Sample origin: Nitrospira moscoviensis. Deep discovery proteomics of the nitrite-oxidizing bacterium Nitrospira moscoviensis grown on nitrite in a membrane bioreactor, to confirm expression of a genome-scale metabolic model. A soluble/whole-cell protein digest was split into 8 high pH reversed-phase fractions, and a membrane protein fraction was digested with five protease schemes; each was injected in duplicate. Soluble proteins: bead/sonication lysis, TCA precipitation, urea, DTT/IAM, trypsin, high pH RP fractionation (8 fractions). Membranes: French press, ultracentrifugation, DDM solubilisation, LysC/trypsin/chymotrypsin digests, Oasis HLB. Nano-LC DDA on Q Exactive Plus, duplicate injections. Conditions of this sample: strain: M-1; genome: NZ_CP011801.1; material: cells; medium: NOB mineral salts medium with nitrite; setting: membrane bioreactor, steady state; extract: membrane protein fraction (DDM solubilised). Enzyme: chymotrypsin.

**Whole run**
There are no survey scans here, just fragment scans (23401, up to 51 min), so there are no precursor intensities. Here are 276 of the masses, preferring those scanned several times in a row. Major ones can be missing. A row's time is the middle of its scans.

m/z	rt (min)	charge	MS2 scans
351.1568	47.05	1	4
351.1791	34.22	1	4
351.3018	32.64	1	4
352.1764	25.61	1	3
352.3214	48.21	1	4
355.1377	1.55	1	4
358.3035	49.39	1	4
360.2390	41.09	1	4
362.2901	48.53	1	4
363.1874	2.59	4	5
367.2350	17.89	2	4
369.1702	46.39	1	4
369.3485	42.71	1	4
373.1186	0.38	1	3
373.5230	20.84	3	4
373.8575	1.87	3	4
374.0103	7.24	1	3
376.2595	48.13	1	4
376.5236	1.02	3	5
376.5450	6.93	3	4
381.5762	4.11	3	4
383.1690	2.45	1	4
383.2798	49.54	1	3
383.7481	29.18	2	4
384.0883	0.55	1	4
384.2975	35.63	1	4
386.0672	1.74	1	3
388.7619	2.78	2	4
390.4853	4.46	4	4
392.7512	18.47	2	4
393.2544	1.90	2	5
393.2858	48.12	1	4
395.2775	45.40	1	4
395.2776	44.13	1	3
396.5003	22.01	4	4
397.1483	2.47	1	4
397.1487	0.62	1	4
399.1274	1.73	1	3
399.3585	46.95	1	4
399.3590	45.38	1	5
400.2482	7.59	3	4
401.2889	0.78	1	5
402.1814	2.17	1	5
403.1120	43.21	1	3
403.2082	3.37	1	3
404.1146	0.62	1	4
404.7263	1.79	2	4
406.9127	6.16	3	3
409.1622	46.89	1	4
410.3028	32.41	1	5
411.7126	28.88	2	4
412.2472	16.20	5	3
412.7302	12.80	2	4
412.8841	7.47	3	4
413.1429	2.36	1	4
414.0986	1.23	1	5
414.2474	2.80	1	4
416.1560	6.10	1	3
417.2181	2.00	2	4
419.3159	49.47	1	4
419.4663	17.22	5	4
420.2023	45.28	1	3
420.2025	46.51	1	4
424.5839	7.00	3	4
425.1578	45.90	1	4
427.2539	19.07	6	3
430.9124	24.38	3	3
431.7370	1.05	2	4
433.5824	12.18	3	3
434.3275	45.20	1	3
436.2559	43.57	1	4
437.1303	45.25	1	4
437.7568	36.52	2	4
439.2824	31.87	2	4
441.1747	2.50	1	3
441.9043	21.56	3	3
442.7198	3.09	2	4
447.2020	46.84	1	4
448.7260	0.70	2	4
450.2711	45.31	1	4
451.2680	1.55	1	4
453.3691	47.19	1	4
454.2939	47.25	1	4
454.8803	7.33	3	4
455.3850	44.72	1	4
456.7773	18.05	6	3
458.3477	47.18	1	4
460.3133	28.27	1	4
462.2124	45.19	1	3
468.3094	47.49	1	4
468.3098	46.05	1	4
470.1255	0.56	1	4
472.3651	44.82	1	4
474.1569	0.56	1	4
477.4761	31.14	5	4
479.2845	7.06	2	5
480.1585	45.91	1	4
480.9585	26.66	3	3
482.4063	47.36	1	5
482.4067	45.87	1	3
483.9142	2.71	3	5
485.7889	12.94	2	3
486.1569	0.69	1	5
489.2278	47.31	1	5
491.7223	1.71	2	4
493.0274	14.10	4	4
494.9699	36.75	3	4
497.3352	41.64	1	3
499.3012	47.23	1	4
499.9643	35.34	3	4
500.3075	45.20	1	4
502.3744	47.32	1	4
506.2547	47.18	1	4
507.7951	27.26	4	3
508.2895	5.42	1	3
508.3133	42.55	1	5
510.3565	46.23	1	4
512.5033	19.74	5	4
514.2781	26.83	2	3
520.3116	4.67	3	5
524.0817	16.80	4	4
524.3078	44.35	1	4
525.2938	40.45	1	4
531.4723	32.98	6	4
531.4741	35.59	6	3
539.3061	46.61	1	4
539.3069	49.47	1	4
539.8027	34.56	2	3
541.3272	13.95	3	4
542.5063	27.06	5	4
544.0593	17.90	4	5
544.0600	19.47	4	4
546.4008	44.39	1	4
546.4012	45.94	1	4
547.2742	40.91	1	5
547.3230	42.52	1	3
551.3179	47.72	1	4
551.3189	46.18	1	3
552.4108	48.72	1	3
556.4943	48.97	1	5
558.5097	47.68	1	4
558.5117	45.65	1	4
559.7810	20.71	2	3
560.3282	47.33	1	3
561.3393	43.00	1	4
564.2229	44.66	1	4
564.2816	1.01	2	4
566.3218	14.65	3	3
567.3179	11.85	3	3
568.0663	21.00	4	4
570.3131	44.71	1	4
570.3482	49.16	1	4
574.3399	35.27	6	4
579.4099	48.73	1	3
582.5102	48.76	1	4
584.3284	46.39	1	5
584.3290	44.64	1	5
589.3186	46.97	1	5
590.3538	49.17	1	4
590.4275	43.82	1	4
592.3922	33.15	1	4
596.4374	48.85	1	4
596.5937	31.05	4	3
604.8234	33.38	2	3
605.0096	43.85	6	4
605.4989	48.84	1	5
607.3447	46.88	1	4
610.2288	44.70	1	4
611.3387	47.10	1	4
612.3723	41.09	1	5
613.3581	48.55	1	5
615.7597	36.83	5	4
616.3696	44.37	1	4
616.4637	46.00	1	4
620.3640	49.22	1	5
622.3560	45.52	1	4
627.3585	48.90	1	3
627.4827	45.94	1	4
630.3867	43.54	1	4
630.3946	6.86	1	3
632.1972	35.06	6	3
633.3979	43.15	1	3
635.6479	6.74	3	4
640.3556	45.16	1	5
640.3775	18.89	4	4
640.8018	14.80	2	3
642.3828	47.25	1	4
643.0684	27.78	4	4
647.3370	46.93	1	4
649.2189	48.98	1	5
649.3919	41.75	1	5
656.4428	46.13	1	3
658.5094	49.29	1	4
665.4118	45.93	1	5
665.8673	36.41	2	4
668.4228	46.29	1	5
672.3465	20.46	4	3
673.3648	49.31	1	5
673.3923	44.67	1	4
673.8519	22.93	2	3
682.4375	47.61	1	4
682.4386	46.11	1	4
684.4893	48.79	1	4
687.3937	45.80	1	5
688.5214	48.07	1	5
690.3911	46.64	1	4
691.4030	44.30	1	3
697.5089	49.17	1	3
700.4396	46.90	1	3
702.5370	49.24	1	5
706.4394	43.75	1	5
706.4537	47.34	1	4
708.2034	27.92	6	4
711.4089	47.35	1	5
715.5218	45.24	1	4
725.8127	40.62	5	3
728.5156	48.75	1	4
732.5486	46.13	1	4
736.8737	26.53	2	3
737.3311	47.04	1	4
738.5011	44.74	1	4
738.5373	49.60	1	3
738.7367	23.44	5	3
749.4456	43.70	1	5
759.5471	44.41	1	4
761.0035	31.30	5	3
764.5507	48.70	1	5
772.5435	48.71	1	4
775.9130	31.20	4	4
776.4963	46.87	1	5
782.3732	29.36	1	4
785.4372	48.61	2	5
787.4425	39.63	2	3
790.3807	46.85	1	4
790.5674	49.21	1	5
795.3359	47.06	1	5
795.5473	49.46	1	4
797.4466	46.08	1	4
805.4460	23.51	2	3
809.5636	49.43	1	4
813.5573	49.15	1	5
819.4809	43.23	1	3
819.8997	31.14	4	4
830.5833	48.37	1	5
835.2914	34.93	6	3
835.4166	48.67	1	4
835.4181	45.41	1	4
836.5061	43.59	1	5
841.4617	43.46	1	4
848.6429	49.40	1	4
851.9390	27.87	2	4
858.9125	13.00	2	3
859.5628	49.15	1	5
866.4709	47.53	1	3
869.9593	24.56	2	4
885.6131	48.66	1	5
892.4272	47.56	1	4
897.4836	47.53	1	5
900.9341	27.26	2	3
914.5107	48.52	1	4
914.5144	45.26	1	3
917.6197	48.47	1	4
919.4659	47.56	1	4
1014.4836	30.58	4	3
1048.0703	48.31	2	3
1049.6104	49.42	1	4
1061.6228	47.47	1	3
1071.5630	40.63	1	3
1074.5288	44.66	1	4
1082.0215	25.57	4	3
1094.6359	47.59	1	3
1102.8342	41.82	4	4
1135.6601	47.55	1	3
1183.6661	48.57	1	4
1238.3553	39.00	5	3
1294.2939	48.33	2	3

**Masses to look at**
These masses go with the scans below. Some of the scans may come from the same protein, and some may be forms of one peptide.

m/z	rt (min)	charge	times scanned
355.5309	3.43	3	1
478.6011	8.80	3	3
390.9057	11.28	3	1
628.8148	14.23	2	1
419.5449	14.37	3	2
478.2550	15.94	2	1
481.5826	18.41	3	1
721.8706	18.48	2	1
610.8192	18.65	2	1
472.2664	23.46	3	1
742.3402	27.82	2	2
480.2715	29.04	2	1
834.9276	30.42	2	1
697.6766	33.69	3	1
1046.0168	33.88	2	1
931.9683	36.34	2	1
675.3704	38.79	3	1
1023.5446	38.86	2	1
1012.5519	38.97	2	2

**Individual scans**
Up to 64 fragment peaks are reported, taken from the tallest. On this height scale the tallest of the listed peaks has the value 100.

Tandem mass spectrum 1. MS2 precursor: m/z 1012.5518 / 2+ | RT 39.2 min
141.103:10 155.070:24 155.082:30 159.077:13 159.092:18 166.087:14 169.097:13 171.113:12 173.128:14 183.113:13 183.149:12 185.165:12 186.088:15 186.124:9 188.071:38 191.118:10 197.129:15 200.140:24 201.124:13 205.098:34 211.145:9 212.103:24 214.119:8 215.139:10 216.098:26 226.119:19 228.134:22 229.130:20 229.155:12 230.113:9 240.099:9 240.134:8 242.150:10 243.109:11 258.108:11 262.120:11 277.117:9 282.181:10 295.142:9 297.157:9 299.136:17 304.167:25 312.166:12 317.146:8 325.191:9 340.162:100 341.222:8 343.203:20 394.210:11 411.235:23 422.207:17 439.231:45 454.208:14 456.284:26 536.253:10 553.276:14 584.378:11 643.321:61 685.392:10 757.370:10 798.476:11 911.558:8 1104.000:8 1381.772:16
Peak annotations: 205.098: y1 +W, 304.167: y2 +V, 643.321: y6, 757.370: y7 +N, 343.203: b3 +DVK, 456.284: b4 +I, 685.392: b6 +TQ, 798.476: b7 +L, 911.558: b8 +I, 1381.772: b12, 325.191: b3-H2O, 212.103: int. PGG, 243.109: int. GGQ, 340.162: int. PGGQ, 439.231: int. QVNP, 159.092: immonium W
Putative IDs:
#1 DVKITQLIEQVNPGGQVW, probability 0.99
From: Putative Nitrite oxidoreductase, beta subunit (NITMOv2_4533, A0A0K2GJX9)

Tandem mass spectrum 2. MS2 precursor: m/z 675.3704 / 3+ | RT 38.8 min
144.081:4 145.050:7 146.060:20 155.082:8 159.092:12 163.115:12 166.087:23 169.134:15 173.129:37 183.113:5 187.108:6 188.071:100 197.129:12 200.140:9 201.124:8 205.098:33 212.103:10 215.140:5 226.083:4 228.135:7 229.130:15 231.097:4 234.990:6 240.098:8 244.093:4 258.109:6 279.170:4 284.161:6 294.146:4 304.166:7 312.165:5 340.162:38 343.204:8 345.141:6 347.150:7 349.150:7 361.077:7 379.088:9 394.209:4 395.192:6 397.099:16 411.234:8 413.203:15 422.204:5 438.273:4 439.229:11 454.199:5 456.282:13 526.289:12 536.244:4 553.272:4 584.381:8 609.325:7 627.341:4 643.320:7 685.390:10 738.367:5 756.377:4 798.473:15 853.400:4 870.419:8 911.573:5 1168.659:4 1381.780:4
Same neutral mass as scan 1, at another charge and at about the same time. The peaks in common include scan 1's b4, b6, b7, b12, y1, y2 and y6.
Peak annotations: 205.098: y1 +W, 304.166: y2 +V, 643.320: y6, 456.282: b4, 279.170: b5 2+ +T, 685.390: b6 +Q, 798.473: b7 +L, 1168.659: b10 +IEQ, 1381.780: b12 +VN, 438.273: b4-H2O, 187.108: a2, 159.092: immonium W
Putative IDs:
#1 DVKITQLIEQVNPGGQVW, probability 0.99
From: Putative Nitrite oxidoreductase, beta subunit (NITMOv2_4533, A0A0K2GJX9)

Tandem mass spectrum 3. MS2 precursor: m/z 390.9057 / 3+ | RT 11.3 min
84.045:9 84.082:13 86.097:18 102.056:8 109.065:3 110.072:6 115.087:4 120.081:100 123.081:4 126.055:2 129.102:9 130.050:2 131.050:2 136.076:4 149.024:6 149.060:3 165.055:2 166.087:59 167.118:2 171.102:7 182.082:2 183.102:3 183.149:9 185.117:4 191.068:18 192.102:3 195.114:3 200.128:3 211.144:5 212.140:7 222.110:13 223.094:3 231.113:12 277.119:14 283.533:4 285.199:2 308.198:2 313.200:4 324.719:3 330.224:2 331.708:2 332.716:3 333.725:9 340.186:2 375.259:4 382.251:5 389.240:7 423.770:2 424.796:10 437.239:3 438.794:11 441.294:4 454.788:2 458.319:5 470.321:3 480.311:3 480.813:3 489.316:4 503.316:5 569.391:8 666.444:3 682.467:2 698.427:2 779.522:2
Peak annotations: 166.087: y1 +F, 313.200: b3 +VGR, 441.294: b4 +K, 569.391: b5 +K, 285.199: b5 2+, 666.444: b6 +P, 333.725: b6 2+, 382.251: b7 2+ +P, 438.794: b8 2+ +L, 503.316: b9 2+ +E, 277.119: y2-H2O, 324.719: b6-H2O 2+, 129.102: a2, 167.118: int. PP-CO, 183.149: int. PL-CO, 195.114: int. PP, 211.144: int. PL, 308.198: int. PPL, 340.186: int. PLE, 437.239: int. PPLE, 470.321: int. GRKK, 84.045: immonium E-H2O, 84.082: immonium K-NH3, 86.097: immonium L/I, 102.056: immonium E, 120.081: immonium F
Putative IDs:
#1 VGRKKPPLEF, probability 0.99
From: Outer membrane protein assembly factor BamE domain-containing protein (NITMOv2_0246, A0A0K2G6X8)

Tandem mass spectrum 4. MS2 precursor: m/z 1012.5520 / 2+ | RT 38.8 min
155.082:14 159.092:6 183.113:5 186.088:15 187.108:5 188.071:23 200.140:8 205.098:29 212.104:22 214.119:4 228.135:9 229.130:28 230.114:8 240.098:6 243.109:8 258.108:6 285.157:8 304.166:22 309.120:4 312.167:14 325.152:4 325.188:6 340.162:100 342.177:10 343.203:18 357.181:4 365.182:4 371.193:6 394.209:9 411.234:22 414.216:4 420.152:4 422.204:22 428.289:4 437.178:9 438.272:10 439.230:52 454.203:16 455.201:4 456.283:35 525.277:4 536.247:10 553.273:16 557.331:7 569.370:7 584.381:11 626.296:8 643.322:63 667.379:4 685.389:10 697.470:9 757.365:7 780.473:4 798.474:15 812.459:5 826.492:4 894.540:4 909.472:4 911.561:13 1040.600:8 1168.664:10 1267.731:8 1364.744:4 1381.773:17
Same neutral mass as scan 2, at another charge and at about the same time. Recurring here: scan 2's b4, b6, b7, b10, b12, y1, y2 and y6.
Peak annotations: 205.098: y1 +W, 304.166: y2 +V, 643.322: y6, 757.365: y7 +N, 456.283: b4, 557.331: b5 +T, 685.389: b6 +Q, 798.474: b7 +L, 911.561: b8 +I, 1040.600: b9 +E, 1168.664: b10 +Q, 1267.731: b11 +V, 1381.773: b12 +N, 414.216: y3-H2O, 626.296: y6-NH3, 325.188: b3-H2O, 438.272: b4-H2O, 667.379: b6-H2O, 894.540: b8-NH3, 1364.744: b12-NH3, 187.108: a2, 428.289: a4, 212.104: int. PGG, 243.109: int. GGQ, 285.157: int. GQV, 340.162: int. PGGQ, 342.177: int. QVN, 357.181: int. EQV, 371.193: int. IEQ, 439.230: int. QVNP, 159.092: immonium W
Putative IDs:
#1 DVKITQLIEQVNPGGQVW, probability 0.99
From: Putative Nitrite oxidoreductase, beta subunit (NITMOv2_4533, A0A0K2GJX9)

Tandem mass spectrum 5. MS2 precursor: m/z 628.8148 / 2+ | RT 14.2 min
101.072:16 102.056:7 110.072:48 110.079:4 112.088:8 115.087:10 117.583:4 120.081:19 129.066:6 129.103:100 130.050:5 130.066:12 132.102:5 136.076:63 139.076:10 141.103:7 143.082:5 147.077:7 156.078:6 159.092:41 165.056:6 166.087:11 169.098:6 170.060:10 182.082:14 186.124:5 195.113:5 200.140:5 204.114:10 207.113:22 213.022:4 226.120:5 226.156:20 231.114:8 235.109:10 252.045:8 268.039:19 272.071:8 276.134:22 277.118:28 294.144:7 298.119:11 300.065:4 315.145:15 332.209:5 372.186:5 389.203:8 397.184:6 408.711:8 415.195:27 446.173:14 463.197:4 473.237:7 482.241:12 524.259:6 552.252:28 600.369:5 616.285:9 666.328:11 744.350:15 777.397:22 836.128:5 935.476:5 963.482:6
Peak annotations: 166.087: y1 +F, 294.144: y2 +Q, 415.195: b3 +EER, 552.252: b4 +H, 777.397: b6 +PK, 389.203: b6 2+, 963.482: b7 +W, 482.241: b7 2+, 276.134: y2-H2O, 277.118: y2-NH3, 463.197: y3-NH3, 397.184: b3-H2O, 473.237: b7-H2O 2+, 102.056: a1, 524.259: a4, 101.072: immonium Q, 110.072: immonium H, 112.088: immonium R-NH3, 120.081: immonium F, 159.092: immonium W
Putative IDs:
#1 EERHPKWQF, probability 0.99
From: Putative Nitrite oxidoreductase, beta subunit (NITMOv2_4533, A0A0K2GJX9)

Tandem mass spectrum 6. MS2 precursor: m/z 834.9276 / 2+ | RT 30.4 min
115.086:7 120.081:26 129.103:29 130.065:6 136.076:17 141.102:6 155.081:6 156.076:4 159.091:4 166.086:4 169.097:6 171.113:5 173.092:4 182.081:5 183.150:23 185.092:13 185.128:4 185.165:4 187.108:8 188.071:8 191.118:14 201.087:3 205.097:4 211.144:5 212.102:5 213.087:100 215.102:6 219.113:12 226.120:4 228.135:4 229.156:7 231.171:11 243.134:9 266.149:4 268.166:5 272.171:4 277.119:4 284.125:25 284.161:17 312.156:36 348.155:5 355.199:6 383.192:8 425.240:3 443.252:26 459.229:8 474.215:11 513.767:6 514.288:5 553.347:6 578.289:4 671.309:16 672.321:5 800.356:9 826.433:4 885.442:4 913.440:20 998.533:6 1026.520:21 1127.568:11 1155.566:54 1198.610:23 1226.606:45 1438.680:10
Peak annotations: 231.171: y2 +VL, 443.252: y4 +PD, 514.288: y5 +A, 998.533: y9, 459.229: b4, 671.309: b6 +PD, 800.356: b7 +E, 913.440: b8 +L, 1026.520: b9 +L, 513.767: b9 2+, 1155.566: b10 +E, 578.289: b10 2+, 1226.606: b11 +A, 1438.680: b13 +PD, 425.240: y4-H2O, 885.442: a8, 1127.568: a10, 1198.610: a11, 284.125: int. APD, 312.156: int. PDV, 383.192: int. APDV
Putative IDs:
#1 SSQRPDELLEAPDVL, probability 0.99
From: Lipoprotein (NITMOv2_1444, A0A0K2GA76)

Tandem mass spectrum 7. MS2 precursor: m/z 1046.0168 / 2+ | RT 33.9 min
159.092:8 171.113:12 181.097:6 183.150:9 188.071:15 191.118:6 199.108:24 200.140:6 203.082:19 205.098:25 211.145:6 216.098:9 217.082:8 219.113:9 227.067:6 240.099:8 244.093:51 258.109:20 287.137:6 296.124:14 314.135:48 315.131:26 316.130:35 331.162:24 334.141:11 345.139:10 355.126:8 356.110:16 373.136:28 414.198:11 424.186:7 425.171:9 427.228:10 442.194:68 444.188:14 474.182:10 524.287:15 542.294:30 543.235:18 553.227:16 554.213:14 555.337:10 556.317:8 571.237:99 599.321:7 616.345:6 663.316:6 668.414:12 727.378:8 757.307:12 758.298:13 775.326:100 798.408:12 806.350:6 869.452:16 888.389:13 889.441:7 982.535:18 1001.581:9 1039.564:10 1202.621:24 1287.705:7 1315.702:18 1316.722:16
Peak annotations: 205.098: y1 +W, 334.141: y2 +E, 775.326: y6, 244.093: b3 +DAG, 315.131: b4 +A, 542.294: b6 +KV, 599.321: b7 +G, 727.378: b8 +Q, 798.408: b9 +A, 869.452: b10 +A, 982.535: b11 +I, 1039.564: b12 +G, 1202.621: b13 +Y, 1315.702: b14 +I, 316.130: y2-H2O, 444.188: y3-H2O, 758.298: y6-NH3, 524.287: b6-H2O, 216.098: a3, 287.137: a4, 1287.705: a14, 171.113: int. IG, 181.097: int. PT-H2O, 183.150: int. IP-CO, 199.108: int. PT, 200.140: int. AK, 211.145: int. IP, 217.082: int. TD, 240.099: int. QE-H2O, 258.109: int. QE, 296.124: int. PTD-H2O, 314.135: int. PTD, 345.139: int. TDQ, 355.126: int. DQE-H2O, 373.136: int. DQE, 442.194: int. PTDQ, 474.182: int. TDQE, 571.237: int. PTDQE, 159.092: immonium W
Putative IDs:
#1 DAGAKVGQAAIGYIPTDQEW at M+1, probability 0.99
From: Putative Nitrite oxidoreductase, beta subunit (NITMOv2_4533, A0A0K2GJX9)

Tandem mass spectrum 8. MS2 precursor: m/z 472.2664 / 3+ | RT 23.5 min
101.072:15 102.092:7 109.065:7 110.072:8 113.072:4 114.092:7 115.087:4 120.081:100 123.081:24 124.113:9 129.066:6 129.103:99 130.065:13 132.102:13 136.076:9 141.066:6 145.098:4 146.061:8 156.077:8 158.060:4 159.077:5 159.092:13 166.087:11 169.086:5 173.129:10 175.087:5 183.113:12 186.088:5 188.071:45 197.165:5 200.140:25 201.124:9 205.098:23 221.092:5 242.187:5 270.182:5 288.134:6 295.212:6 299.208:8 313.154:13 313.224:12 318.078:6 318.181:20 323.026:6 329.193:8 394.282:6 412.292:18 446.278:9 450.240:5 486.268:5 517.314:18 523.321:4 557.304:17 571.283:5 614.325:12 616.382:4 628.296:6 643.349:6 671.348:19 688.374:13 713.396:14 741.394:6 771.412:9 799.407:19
Peak annotations: 205.098: y1 +W, 318.181: y2 +L, 446.278: y3 +K, 517.314: y4 +A, 616.382: y5 +V, 329.193: b3 +ATR, 557.304: b5 +LD, 614.325: b6 +G, 671.348: b7 +G, 799.407: b8 +Q, 145.098: a2, 643.349: a7, 771.412: a8, 299.208: int. VAK, 313.224: int. AKL, 412.292: int. VAKL, 486.268: int. TRLD, 101.072: immonium Q, 159.092: immonium W
Putative IDs:
#1 ATRLDGGQVAKLW, probability 0.99
From: Lipoprotein (NITMOv2_1444, A0A0K2GA76)

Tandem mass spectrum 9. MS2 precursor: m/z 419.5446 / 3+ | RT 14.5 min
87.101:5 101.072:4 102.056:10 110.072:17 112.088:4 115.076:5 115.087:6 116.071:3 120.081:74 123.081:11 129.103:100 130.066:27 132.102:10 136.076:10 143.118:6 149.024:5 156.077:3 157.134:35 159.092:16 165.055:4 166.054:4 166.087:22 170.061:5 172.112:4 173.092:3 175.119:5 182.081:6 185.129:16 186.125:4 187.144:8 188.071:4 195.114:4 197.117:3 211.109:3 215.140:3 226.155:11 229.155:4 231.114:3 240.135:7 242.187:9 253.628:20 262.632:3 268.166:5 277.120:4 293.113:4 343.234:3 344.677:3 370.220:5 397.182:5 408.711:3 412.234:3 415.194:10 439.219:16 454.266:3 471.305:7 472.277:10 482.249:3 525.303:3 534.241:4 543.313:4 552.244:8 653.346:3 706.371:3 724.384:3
Same neutral mass as scan 5, in a different charge state and at about the same time. The peaks in common include that scan's b3, b4, b7 2+ and y1.
Peak annotations: 166.087: y1 +F, 415.194: b3 +EER, 552.244: b4 +H, 482.249: b7 2+ +PKW, 277.120: y2-NH3, 344.677: y5-NH3 2+, 397.182: b3-H2O, 534.241: b4-H2O, 102.056: a1, 412.234: int. PKW, 101.072: immonium Q, 110.072: immonium H, 112.088: immonium R-NH3, 120.081: immonium F, 159.092: immonium W
Putative IDs:
#1 EERHPKWQF, probability 0.95
From: Putative Nitrite oxidoreductase, beta subunit (NITMOv2_4533, A0A0K2GJX9)

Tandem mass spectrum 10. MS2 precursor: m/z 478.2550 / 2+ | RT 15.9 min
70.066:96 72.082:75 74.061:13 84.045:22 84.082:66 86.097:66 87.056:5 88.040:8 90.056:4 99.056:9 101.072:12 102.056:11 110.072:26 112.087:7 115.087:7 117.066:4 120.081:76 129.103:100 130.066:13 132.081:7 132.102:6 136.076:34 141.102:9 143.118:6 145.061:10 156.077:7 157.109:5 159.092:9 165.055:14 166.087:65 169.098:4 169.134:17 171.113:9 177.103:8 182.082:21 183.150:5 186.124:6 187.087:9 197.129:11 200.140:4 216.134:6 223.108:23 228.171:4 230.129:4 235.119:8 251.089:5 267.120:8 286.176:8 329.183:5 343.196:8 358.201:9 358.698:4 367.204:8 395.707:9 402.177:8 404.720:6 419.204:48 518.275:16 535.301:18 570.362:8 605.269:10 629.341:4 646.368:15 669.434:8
Peak annotations: 166.087: y1 +F, 223.108: y2 +G, 419.204: b3 +RFD, 518.275: b4 +V, 646.368: b5 +K, 367.204: b6 2+ +S, 402.177: b3-NH3, 629.341: b5-NH3, 358.201: b6-H2O 2+, 343.196: int. DVK, 72.082: immonium V, 84.082: immonium K-NH3, 88.040: immonium D, 112.087: immonium R-NH3, 120.081: immonium F
Putative IDs:
#1 RFDVKSGF, probability 0.99
From: Outer membrane protein assembly factor BamE domain-containing protein (NITMOv2_0246, A0A0K2G6X8)

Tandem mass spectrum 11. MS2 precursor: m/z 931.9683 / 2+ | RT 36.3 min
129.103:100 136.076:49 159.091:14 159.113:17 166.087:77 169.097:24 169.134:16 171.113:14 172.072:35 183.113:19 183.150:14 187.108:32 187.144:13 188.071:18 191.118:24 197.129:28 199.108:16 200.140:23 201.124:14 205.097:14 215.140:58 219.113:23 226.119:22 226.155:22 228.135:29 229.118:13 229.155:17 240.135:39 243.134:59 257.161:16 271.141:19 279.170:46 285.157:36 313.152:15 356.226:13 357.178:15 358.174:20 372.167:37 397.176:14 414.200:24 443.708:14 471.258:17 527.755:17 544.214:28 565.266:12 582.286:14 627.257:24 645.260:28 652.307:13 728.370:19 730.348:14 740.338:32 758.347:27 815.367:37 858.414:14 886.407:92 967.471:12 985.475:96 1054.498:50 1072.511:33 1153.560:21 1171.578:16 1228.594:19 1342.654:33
Peak annotations: 166.087: y1 +F, 279.170: y2 +L, 372.167: b3 +AYH, 544.214: b5 +GD, 645.260: b6 +T, 758.347: b7 +I, 815.367: b8 +G, 886.407: b9 +A, 443.708: b9 2+, 985.475: b10 +V, 1072.511: b11 +S, 1171.578: b12 +V, 1228.594: b13 +G, 1342.654: b14 +N, 728.370: b15 2+ +I, 627.257: b6-H2O, 740.338: b7-H2O, 967.471: b10-H2O, 1054.498: b11-H2O, 527.755: b11-H2O 2+, 1153.560: b12-H2O, 730.348: a7, 858.414: a9, 159.113: int. VS-CO, 169.097: int. VS-H2O, 171.113: int. IG, 172.072: int. GN, 187.108: int. VS, 187.144: int. TI-CO, 197.129: int. TI-H2O, 200.140: int. NI-CO, 215.140: int. TI, 228.135: int. NI, 243.134: int. IE, 271.141: int. VGN, 285.157: int. GNI, 357.178: int. NIE, 358.174: int. SVGN, 414.200: int. GNIE, 136.076: immonium Y
Putative IDs:
#1 AYHGDTIGAVSVGNIELF, probability 0.99
From: Adenosylmethionine-8-amino-7-oxononanoate aminotransferase (bioA, A0A0K2GFS8)

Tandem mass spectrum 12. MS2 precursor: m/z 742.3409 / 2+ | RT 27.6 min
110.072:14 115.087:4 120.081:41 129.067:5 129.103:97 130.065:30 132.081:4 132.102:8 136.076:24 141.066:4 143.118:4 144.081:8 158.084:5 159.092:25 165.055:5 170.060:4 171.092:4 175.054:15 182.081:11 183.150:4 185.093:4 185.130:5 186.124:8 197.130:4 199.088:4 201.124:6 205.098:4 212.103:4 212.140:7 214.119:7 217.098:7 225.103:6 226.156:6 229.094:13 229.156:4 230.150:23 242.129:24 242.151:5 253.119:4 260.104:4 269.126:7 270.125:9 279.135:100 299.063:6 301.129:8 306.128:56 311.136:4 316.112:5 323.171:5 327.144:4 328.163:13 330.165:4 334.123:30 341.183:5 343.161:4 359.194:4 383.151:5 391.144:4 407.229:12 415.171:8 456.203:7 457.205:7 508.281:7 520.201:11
Peak annotations: 182.081: y1 +Y, 279.135: y2 +P, 407.229: y3 +K, 508.281: y4 +T, 334.123: b2 +M(ox)W, 520.201: b3 +W, 270.125: b2-CH4SO, 316.112: b2-H2O, 456.203: b3-CH4SO, 306.128: a2, 328.163: int. NNV, 330.165: int. VET, 341.183: int. ETK-H2O, 343.161: int. NVE, 359.194: int. ETK, 415.171: int. WNN, 457.205: int. NNVE, 136.076: immonium Y, 159.092: immonium W
Putative IDs:
#1 M(ox)WWNNVETKPY, probability 0.70
#2 another sequence or form, probability 0.30
From: Putative Nitrite oxidoreductase, beta subunit (NITMOv2_4533, A0A0K2GJX9), if the peptide is right

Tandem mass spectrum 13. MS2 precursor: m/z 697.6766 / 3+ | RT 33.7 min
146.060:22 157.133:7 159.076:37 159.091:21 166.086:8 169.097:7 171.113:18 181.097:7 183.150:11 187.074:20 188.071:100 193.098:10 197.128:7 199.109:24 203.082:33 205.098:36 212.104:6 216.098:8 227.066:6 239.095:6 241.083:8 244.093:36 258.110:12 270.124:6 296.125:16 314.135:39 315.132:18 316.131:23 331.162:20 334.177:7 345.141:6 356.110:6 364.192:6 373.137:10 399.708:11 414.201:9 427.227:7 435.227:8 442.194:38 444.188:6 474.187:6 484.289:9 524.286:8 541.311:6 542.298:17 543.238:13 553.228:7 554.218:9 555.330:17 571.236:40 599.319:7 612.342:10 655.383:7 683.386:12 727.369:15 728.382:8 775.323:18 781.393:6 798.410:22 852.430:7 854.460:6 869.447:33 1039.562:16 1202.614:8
Peak annotations: 205.098: y1 +W, 775.323: y6, 187.074: b2 +DA, 244.093: b3 +G, 315.132: b4 +A, 542.298: b6 +KV, 599.319: b7 +G, 727.369: b8 +Q, 364.192: b8 2+, 798.410: b9 +A, 399.708: b9 2+, 869.447: b10 +A, 435.227: b10 2+, 1039.562: b12 +IG, 1202.614: b13 +Y, 316.131: y2-H2O, 444.188: y3-H2O, 524.286: b6-H2O, 781.393: b9-NH3, 852.430: b10-NH3, 159.076: a2, 216.098: a3, 296.125: int. PTD-H2O, 314.135: int. PTD, 334.177: int. IGY, 345.141: int. TDQ, 373.137: int. DQE, 442.194: int. PTDQ, 474.187: int. TDQE, 571.236: int. PTDQE, 159.091: immonium W
Putative IDs:
#1 DAGAKVGQAAIGYIPTDQEW at M+1, probability 0.90
From: Putative Nitrite oxidoreductase, beta subunit (NITMOv2_4533, A0A0K2GJX9)

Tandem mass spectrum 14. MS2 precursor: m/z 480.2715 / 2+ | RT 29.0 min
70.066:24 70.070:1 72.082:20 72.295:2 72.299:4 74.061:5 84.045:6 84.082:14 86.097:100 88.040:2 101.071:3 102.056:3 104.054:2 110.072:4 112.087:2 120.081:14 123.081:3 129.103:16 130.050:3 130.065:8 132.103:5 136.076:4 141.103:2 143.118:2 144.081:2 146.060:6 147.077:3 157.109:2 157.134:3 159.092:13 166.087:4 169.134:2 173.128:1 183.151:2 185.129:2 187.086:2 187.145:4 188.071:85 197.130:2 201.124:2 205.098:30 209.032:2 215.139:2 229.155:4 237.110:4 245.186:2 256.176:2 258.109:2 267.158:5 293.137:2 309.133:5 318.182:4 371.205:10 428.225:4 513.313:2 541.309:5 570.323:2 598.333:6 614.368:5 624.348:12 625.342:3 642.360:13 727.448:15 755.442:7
Peak annotations: 205.098: y1 +W, 318.182: y2 +L, 256.176: b2 +RV, 371.205: b3 +D, 428.225: b4 +G, 541.309: b5 +L, 642.360: b6 +T, 755.442: b7 +L, 187.086: y1-H2O, 624.348: b6-H2O, 513.313: a5, 727.448: a7, 187.145: int. LT-CO, 197.130: int. LT-H2O, 215.139: int. LT, 72.082: immonium V, 74.061: immonium T, 86.097: immonium L/I, 88.040: immonium D, 112.087: immonium R-NH3, 159.092: immonium W
Putative IDs:
#1 RVDGLTLW, probability 0.99
From: NfeD-like C-terminal domain-containing protein (NITMOv2_4619, A0A0K2GJ74)

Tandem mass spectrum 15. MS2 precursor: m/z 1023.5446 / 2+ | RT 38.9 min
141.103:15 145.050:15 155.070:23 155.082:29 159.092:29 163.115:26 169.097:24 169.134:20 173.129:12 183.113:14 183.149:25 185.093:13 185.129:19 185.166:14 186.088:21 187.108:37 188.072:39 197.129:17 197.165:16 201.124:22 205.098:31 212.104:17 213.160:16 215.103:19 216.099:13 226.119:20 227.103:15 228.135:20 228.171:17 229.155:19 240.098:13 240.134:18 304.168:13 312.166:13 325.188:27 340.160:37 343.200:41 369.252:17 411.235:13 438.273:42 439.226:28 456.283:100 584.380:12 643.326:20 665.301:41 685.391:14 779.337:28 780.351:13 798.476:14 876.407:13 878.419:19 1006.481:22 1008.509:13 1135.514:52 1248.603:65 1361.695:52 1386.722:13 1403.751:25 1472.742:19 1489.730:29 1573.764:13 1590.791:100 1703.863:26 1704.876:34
Peak annotations: no assignments
Putative IDs: unassigned

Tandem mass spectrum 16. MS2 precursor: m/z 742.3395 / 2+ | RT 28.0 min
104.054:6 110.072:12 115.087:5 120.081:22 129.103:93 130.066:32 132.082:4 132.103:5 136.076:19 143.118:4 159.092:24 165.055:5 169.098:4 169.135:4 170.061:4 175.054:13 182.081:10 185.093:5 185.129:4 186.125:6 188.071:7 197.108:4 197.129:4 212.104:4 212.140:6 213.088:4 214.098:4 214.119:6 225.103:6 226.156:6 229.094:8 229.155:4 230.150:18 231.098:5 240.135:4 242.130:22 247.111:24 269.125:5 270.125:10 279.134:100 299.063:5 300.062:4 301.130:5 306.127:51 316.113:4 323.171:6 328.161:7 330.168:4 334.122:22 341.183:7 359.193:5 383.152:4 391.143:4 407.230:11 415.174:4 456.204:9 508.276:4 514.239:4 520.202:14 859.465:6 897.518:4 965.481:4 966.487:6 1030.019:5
Peak annotations: 182.081: y1 +Y, 279.134: y2 +P, 407.230: y3 +K, 508.276: y4 +T, 334.122: b2 +M(ox)W, 520.202: b3 +W, 270.125: b2-CH4SO, 316.113: b2-H2O, 456.204: b3-CH4SO, 306.127: a2, 328.161: int. NNV, 330.168: int. VET, 341.183: int. ETK-H2O, 359.193: int. ETK, 415.174: int. WNN, 514.239: int. WNNV, 104.054: immonium M, 136.076: immonium Y, 159.092: immonium W
Putative IDs:
#1 M(ox)WWNNVETKPY, probability 0.95
From: Putative Nitrite oxidoreductase, beta subunit (NITMOv2_4533, A0A0K2GJX9)

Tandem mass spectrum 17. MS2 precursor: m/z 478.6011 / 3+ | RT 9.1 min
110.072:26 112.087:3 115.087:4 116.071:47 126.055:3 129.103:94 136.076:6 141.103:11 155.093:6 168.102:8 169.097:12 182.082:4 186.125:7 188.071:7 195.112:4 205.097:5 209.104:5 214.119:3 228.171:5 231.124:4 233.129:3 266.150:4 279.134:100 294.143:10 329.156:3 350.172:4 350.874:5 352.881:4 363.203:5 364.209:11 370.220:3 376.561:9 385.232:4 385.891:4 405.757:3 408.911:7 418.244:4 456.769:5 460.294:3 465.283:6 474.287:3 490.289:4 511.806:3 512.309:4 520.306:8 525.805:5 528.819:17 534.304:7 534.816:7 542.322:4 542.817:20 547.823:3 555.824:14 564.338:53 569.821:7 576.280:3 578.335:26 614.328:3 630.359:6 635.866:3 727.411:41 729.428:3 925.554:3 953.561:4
Peak annotations: 182.082: y1 +Y, 279.134: y2 +P, 350.172: y3 +A, 214.119: b2 +NV, 370.220: b3 +R, 405.757: b7 2+, 474.287: b8 2+ +H, 542.817: b9 2+ +H, 578.335: b10 2+ +A, 465.283: b8-H2O 2+, 534.304: b9-NH3 2+, 569.821: b10-NH3 2+, 186.125: a2, 110.072: immonium H, 112.087: immonium R-NH3, 136.076: immonium Y
Putative IDs:
#1 NVRVGRKHHAPY, probability 0.99
From: Putative Nitrite oxidoreductase, beta subunit (NITMOv2_4533, A0A0K2GJX9)

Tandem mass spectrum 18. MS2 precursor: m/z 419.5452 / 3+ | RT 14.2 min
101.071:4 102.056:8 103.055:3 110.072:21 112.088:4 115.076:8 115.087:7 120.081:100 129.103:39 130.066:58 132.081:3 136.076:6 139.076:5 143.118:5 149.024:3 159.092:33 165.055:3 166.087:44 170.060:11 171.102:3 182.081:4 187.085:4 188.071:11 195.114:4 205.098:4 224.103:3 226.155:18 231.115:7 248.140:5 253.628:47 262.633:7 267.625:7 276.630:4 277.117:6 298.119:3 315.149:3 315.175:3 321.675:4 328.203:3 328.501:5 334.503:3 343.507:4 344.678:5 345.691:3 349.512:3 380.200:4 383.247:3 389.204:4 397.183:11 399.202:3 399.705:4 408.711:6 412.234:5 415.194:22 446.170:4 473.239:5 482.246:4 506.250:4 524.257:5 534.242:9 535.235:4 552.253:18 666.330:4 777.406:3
The same neutral mass as scan 5, at another charge and at about the same time. Recurring here: scan 5's b3, b4, b6, b6 2+, b7 2+ and y1.
Peak annotations: 166.087: y1 +F, 415.194: b3 +EER, 552.253: b4 +H, 276.630: b4 2+, 777.406: b6 +PK, 389.204: b6 2+, 482.246: b7 2+ +W, 277.117: y2-NH3, 344.678: y5-NH3 2+, 397.183: b3-H2O, 534.242: b4-H2O, 267.625: b4-H2O 2+, 380.200: b6-H2O 2+, 473.239: b7-H2O 2+, 102.056: a1, 524.257: a4, 226.155: int. PK, 412.234: int. PKW, 101.071: immonium Q, 110.072: immonium H, 112.088: immonium R-NH3, 120.081: immonium F, 159.092: immonium W
Putative IDs:
#1 EERHPKWQF, probability 0.99
From: Putative Nitrite oxidoreductase, beta subunit (NITMOv2_4533, A0A0K2GJX9)

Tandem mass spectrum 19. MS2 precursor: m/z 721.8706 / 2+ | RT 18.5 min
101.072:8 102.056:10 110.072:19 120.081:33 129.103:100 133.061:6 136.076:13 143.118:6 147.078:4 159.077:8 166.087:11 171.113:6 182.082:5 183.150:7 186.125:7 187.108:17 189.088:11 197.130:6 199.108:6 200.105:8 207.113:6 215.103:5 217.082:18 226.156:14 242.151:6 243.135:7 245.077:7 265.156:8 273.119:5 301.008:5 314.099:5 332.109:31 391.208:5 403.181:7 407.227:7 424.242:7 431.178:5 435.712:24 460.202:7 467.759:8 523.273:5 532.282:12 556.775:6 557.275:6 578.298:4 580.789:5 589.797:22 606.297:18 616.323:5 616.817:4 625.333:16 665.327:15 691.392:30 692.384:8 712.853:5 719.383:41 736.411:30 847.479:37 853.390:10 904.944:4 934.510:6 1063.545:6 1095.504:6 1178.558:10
Peak annotations: 166.087: y1 +F, 265.156: y2 +V, 391.208: b3 +FSR, 606.297: b5 +TN, 719.383: b6 +I, 847.479: b7 +K, 424.242: b7 2+, 934.510: b8 +S, 467.759: b8 2+, 1063.545: b9 +E, 532.282: b9 2+, 1178.558: b10 +D, 589.797: b10 2+, 523.273: b9-H2O 2+, 580.789: b10-H2O 2+, 207.113: a2, 691.392: a6, 712.853: parent-H2O 2+, 314.099: int. SED-H2O, 332.109: int. SED, 431.178: int. SEDV, 460.202: int. KSED, 102.056: immonium E, 120.081: immonium F
Putative IDs:
#1 FSRTNIKSEDVF, probability 0.99
From: Outer membrane protein assembly factor BamE domain-containing protein (NITMOv2_0246, A0A0K2G6X8)

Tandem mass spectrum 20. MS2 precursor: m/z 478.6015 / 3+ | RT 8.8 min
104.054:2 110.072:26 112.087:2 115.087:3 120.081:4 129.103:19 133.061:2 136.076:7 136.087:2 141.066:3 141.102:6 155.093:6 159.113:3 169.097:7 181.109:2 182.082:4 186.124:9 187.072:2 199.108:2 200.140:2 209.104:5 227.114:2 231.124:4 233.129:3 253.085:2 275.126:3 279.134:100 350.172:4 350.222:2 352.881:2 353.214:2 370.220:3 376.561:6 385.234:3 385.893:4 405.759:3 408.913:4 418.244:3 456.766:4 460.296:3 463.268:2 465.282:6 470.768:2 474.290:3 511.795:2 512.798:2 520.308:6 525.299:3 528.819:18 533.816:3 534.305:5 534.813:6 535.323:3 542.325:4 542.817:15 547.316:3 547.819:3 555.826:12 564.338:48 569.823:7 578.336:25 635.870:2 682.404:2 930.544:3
The same precursor as scan 17 and at about the same time. The peaks in common include that scan's b3, b7 2+, b8 2+, b9 2+, b10 2+, y1, y2 and y3.
Peak annotations: 182.082: y1 +Y, 279.134: y2 +P, 350.172: y3 +A, 370.220: b3 +NVR, 405.759: b7 2+, 474.290: b8 2+ +H, 542.817: b9 2+ +H, 578.336: b10 2+ +A, 930.544: b8-NH3, 465.282: b8-H2O 2+, 533.816: b9-H2O 2+, 534.305: b9-NH3 2+, 569.823: b10-NH3 2+, 186.124: a2, 141.102: int. AP-CO, 169.097: int. AP, 181.109: int. HA-CO, 209.104: int. HA, 275.126: int. HH, 110.072: immonium H, 112.087: immonium R-NH3, 136.076: immonium Y
Putative IDs:
#1 NVRVGRKHHAPY, probability 0.99
From: Putative Nitrite oxidoreductase, beta subunit (NITMOv2_4533, A0A0K2GJX9)

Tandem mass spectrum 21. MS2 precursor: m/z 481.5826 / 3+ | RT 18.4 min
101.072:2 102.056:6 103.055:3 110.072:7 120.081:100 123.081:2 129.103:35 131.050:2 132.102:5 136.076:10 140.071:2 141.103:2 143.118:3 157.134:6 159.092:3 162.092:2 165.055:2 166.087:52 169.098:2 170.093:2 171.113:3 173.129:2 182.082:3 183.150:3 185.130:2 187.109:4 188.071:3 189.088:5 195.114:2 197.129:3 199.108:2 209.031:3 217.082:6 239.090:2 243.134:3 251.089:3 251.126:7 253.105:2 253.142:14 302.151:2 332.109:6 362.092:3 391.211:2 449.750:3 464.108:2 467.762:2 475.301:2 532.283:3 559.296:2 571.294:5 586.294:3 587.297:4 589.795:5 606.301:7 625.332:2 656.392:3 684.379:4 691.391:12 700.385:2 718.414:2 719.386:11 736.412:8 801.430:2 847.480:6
Same neutral mass as scan 19, at another charge and at about the same time. Recurring here: that scan's b3, b5, b6, b7, b8 2+, b9 2+, b10 2+ and y1.
Peak annotations: 166.087: y1 +F, 391.211: b3 +FSR, 606.301: b5 +TN, 719.386: b6 +I, 847.480: b7 +K, 467.762: b8 2+ +S, 532.283: b9 2+ +E, 589.795: b10 2+ +D, 691.391: a6, 189.088: int. SE-CO, 217.082: int. SE, 332.109: int. SED, 102.056: immonium E, 120.081: immonium F
Putative IDs:
#1 FSRTNIKSEDVF, probability 0.99
From: Outer membrane protein assembly factor BamE domain-containing protein (NITMOv2_0246, A0A0K2G6X8)

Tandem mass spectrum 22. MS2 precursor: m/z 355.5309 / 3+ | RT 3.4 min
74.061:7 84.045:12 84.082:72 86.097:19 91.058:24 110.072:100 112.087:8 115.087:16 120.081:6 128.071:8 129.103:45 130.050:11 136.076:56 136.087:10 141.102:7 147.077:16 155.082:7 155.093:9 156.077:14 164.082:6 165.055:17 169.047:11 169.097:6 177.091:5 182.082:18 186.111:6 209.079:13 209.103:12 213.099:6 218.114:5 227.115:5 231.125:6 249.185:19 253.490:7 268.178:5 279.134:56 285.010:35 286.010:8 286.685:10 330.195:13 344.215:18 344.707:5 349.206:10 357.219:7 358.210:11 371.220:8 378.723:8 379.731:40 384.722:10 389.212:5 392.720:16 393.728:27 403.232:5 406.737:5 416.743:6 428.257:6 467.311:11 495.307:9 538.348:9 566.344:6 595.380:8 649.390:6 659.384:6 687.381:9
Against scan 17, the neutral mass is about 369.21 Da lighter. Recurring here: scan 17's y1 and y2. Shifted by that mass, divided by the ion's charge: scan 17's b9 2+ to 358.210 (b6 2+ here), b10 2+ to 393.728 (b7 2+ here).
Peak annotations: 182.082: y1 +Y, 279.134: y2 +P, 358.210: b6 2+, 393.728: b7 2+ +A, 349.206: b6-H2O 2+, 384.722: b7-H2O 2+, 129.103: a2, 84.082: immonium K-NH3, 110.072: immonium H, 112.087: immonium R-NH3, 136.076: immonium Y
Putative IDs:
#1 VGRKHHAPY, probability 0.70
#2 another sequence or form, probability 0.30
From: Putative Nitrite oxidoreductase, beta subunit (NITMOv2_4533, A0A0K2GJX9), if the peptide is right

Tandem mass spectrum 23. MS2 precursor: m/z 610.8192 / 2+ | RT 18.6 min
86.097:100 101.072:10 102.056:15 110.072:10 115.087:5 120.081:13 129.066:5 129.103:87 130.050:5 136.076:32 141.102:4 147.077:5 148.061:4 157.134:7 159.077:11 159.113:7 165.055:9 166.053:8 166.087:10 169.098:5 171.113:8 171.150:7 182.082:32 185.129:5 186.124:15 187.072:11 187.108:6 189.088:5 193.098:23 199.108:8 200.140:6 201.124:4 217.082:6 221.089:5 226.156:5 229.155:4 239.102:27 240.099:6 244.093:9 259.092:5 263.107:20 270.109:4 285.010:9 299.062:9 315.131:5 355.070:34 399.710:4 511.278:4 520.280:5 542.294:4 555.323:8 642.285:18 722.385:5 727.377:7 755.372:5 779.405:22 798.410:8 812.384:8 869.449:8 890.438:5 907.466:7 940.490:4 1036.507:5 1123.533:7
Peak annotations: 182.082: y1 +Y, 239.102: y2 +G, 187.072: b2 +DA, 244.093: b3 +G, 315.131: b4 +A, 542.294: b6 +KV, 727.377: b8 +GQ, 798.410: b9 +A, 399.710: b9 2+, 869.449: b10 +A, 520.280: b12 2+ +IG, 511.278: b12-H2O 2+, 159.077: a2, 86.097: immonium L/I, 101.072: immonium Q, 136.076: immonium Y
Putative IDs:
#1 DAGAKVGQAAIGY, probability 0.99
From: Putative Nitrite oxidoreductase, beta subunit (NITMOv2_4533, A0A0K2GJX9)
Likely also present: VSEQGSARELF/2 at m/z 611.81, with 166.087: y1, 187.108: b2, 722.385: y6, 779.405: y7, 907.466: y8, 1036.507: y9, 1123.533: y10

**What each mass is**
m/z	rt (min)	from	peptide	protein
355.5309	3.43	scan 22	VGRKHHAPY (uncertain)	Putative Nitrite oxidoreductase, beta subunit (A0A0K2GJX9), if the peptide is right
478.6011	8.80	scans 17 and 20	NVRVGRKHHAPY	Putative Nitrite oxidoreductase, beta subunit (A0A0K2GJX9)
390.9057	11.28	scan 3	VGRKKPPLEF	Outer membrane protein assembly factor BamE domain-containing protein (A0A0K2G6X8)
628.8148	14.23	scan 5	EERHPKWQF	Putative Nitrite oxidoreductase, beta subunit (A0A0K2GJX9)
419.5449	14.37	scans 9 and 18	EERHPKWQF	Putative Nitrite oxidoreductase, beta subunit (A0A0K2GJX9)
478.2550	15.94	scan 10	RFDVKSGF	Outer membrane protein assembly factor BamE domain-containing protein (A0A0K2G6X8)
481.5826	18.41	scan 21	FSRTNIKSEDVF	Outer membrane protein assembly factor BamE domain-containing protein (A0A0K2G6X8)
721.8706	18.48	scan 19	FSRTNIKSEDVF	Outer membrane protein assembly factor BamE domain-containing protein (A0A0K2G6X8)
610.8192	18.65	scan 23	DAGAKVGQAAIGY	Putative Nitrite oxidoreductase, beta subunit (A0A0K2GJX9)
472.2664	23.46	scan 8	ATRLDGGQVAKLW	Lipoprotein (A0A0K2GA76)
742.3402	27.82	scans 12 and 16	M(ox)WWNNVETKPY	Putative Nitrite oxidoreductase, beta subunit (A0A0K2GJX9)
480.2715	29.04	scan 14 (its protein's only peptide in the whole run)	RVDGLTLW	NfeD-like C-terminal domain-containing protein (A0A0K2GJ74) (rests on one peptide)
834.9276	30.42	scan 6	SSQRPDELLEAPDVL	Lipoprotein (A0A0K2GA76)
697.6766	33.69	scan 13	DAGAKVGQAAIGYIPTDQEW at M+1	Putative Nitrite oxidoreductase, beta subunit (A0A0K2GJX9)
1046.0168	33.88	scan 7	DAGAKVGQAAIGYIPTDQEW at M+1	Putative Nitrite oxidoreductase, beta subunit (A0A0K2GJX9)
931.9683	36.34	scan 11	AYHGDTIGAVSVGNIELF	bioA
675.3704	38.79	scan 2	DVKITQLIEQVNPGGQVW	Putative Nitrite oxidoreductase, beta subunit (A0A0K2GJX9)
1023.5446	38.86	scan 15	not assigned	-
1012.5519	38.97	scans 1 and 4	DVKITQLIEQVNPGGQVW	Putative Nitrite oxidoreductase, beta subunit (A0A0K2GJX9)

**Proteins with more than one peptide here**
- Scans 1, 2, 4, 5, 7, 9, 13, 16, 17, 18, 20 and 23: 6 peptides of Putative Nitrite oxidoreductase, beta subunit (NITMOv2_4533, A0A0K2GJX9). These scans cover residues 18-26, 58-68, 76-105 and 115-134 of its 429 residues. Scans 12 and 22 may belong here too.
- Scans 3, 10, 19 and 21: 3 peptides of Outer membrane protein assembly factor BamE domain-containing protein (NITMOv2_0246, A0A0K2G6X8). These scans cover residues 72-79, 83-94 and 108-117 of its 125 residues.
- Scans 6 and 8: 2 peptides of Lipoprotein (NITMOv2_1444, A0A0K2GA76). These scans cover residues 105-119 and 142-154 of its 178 residues.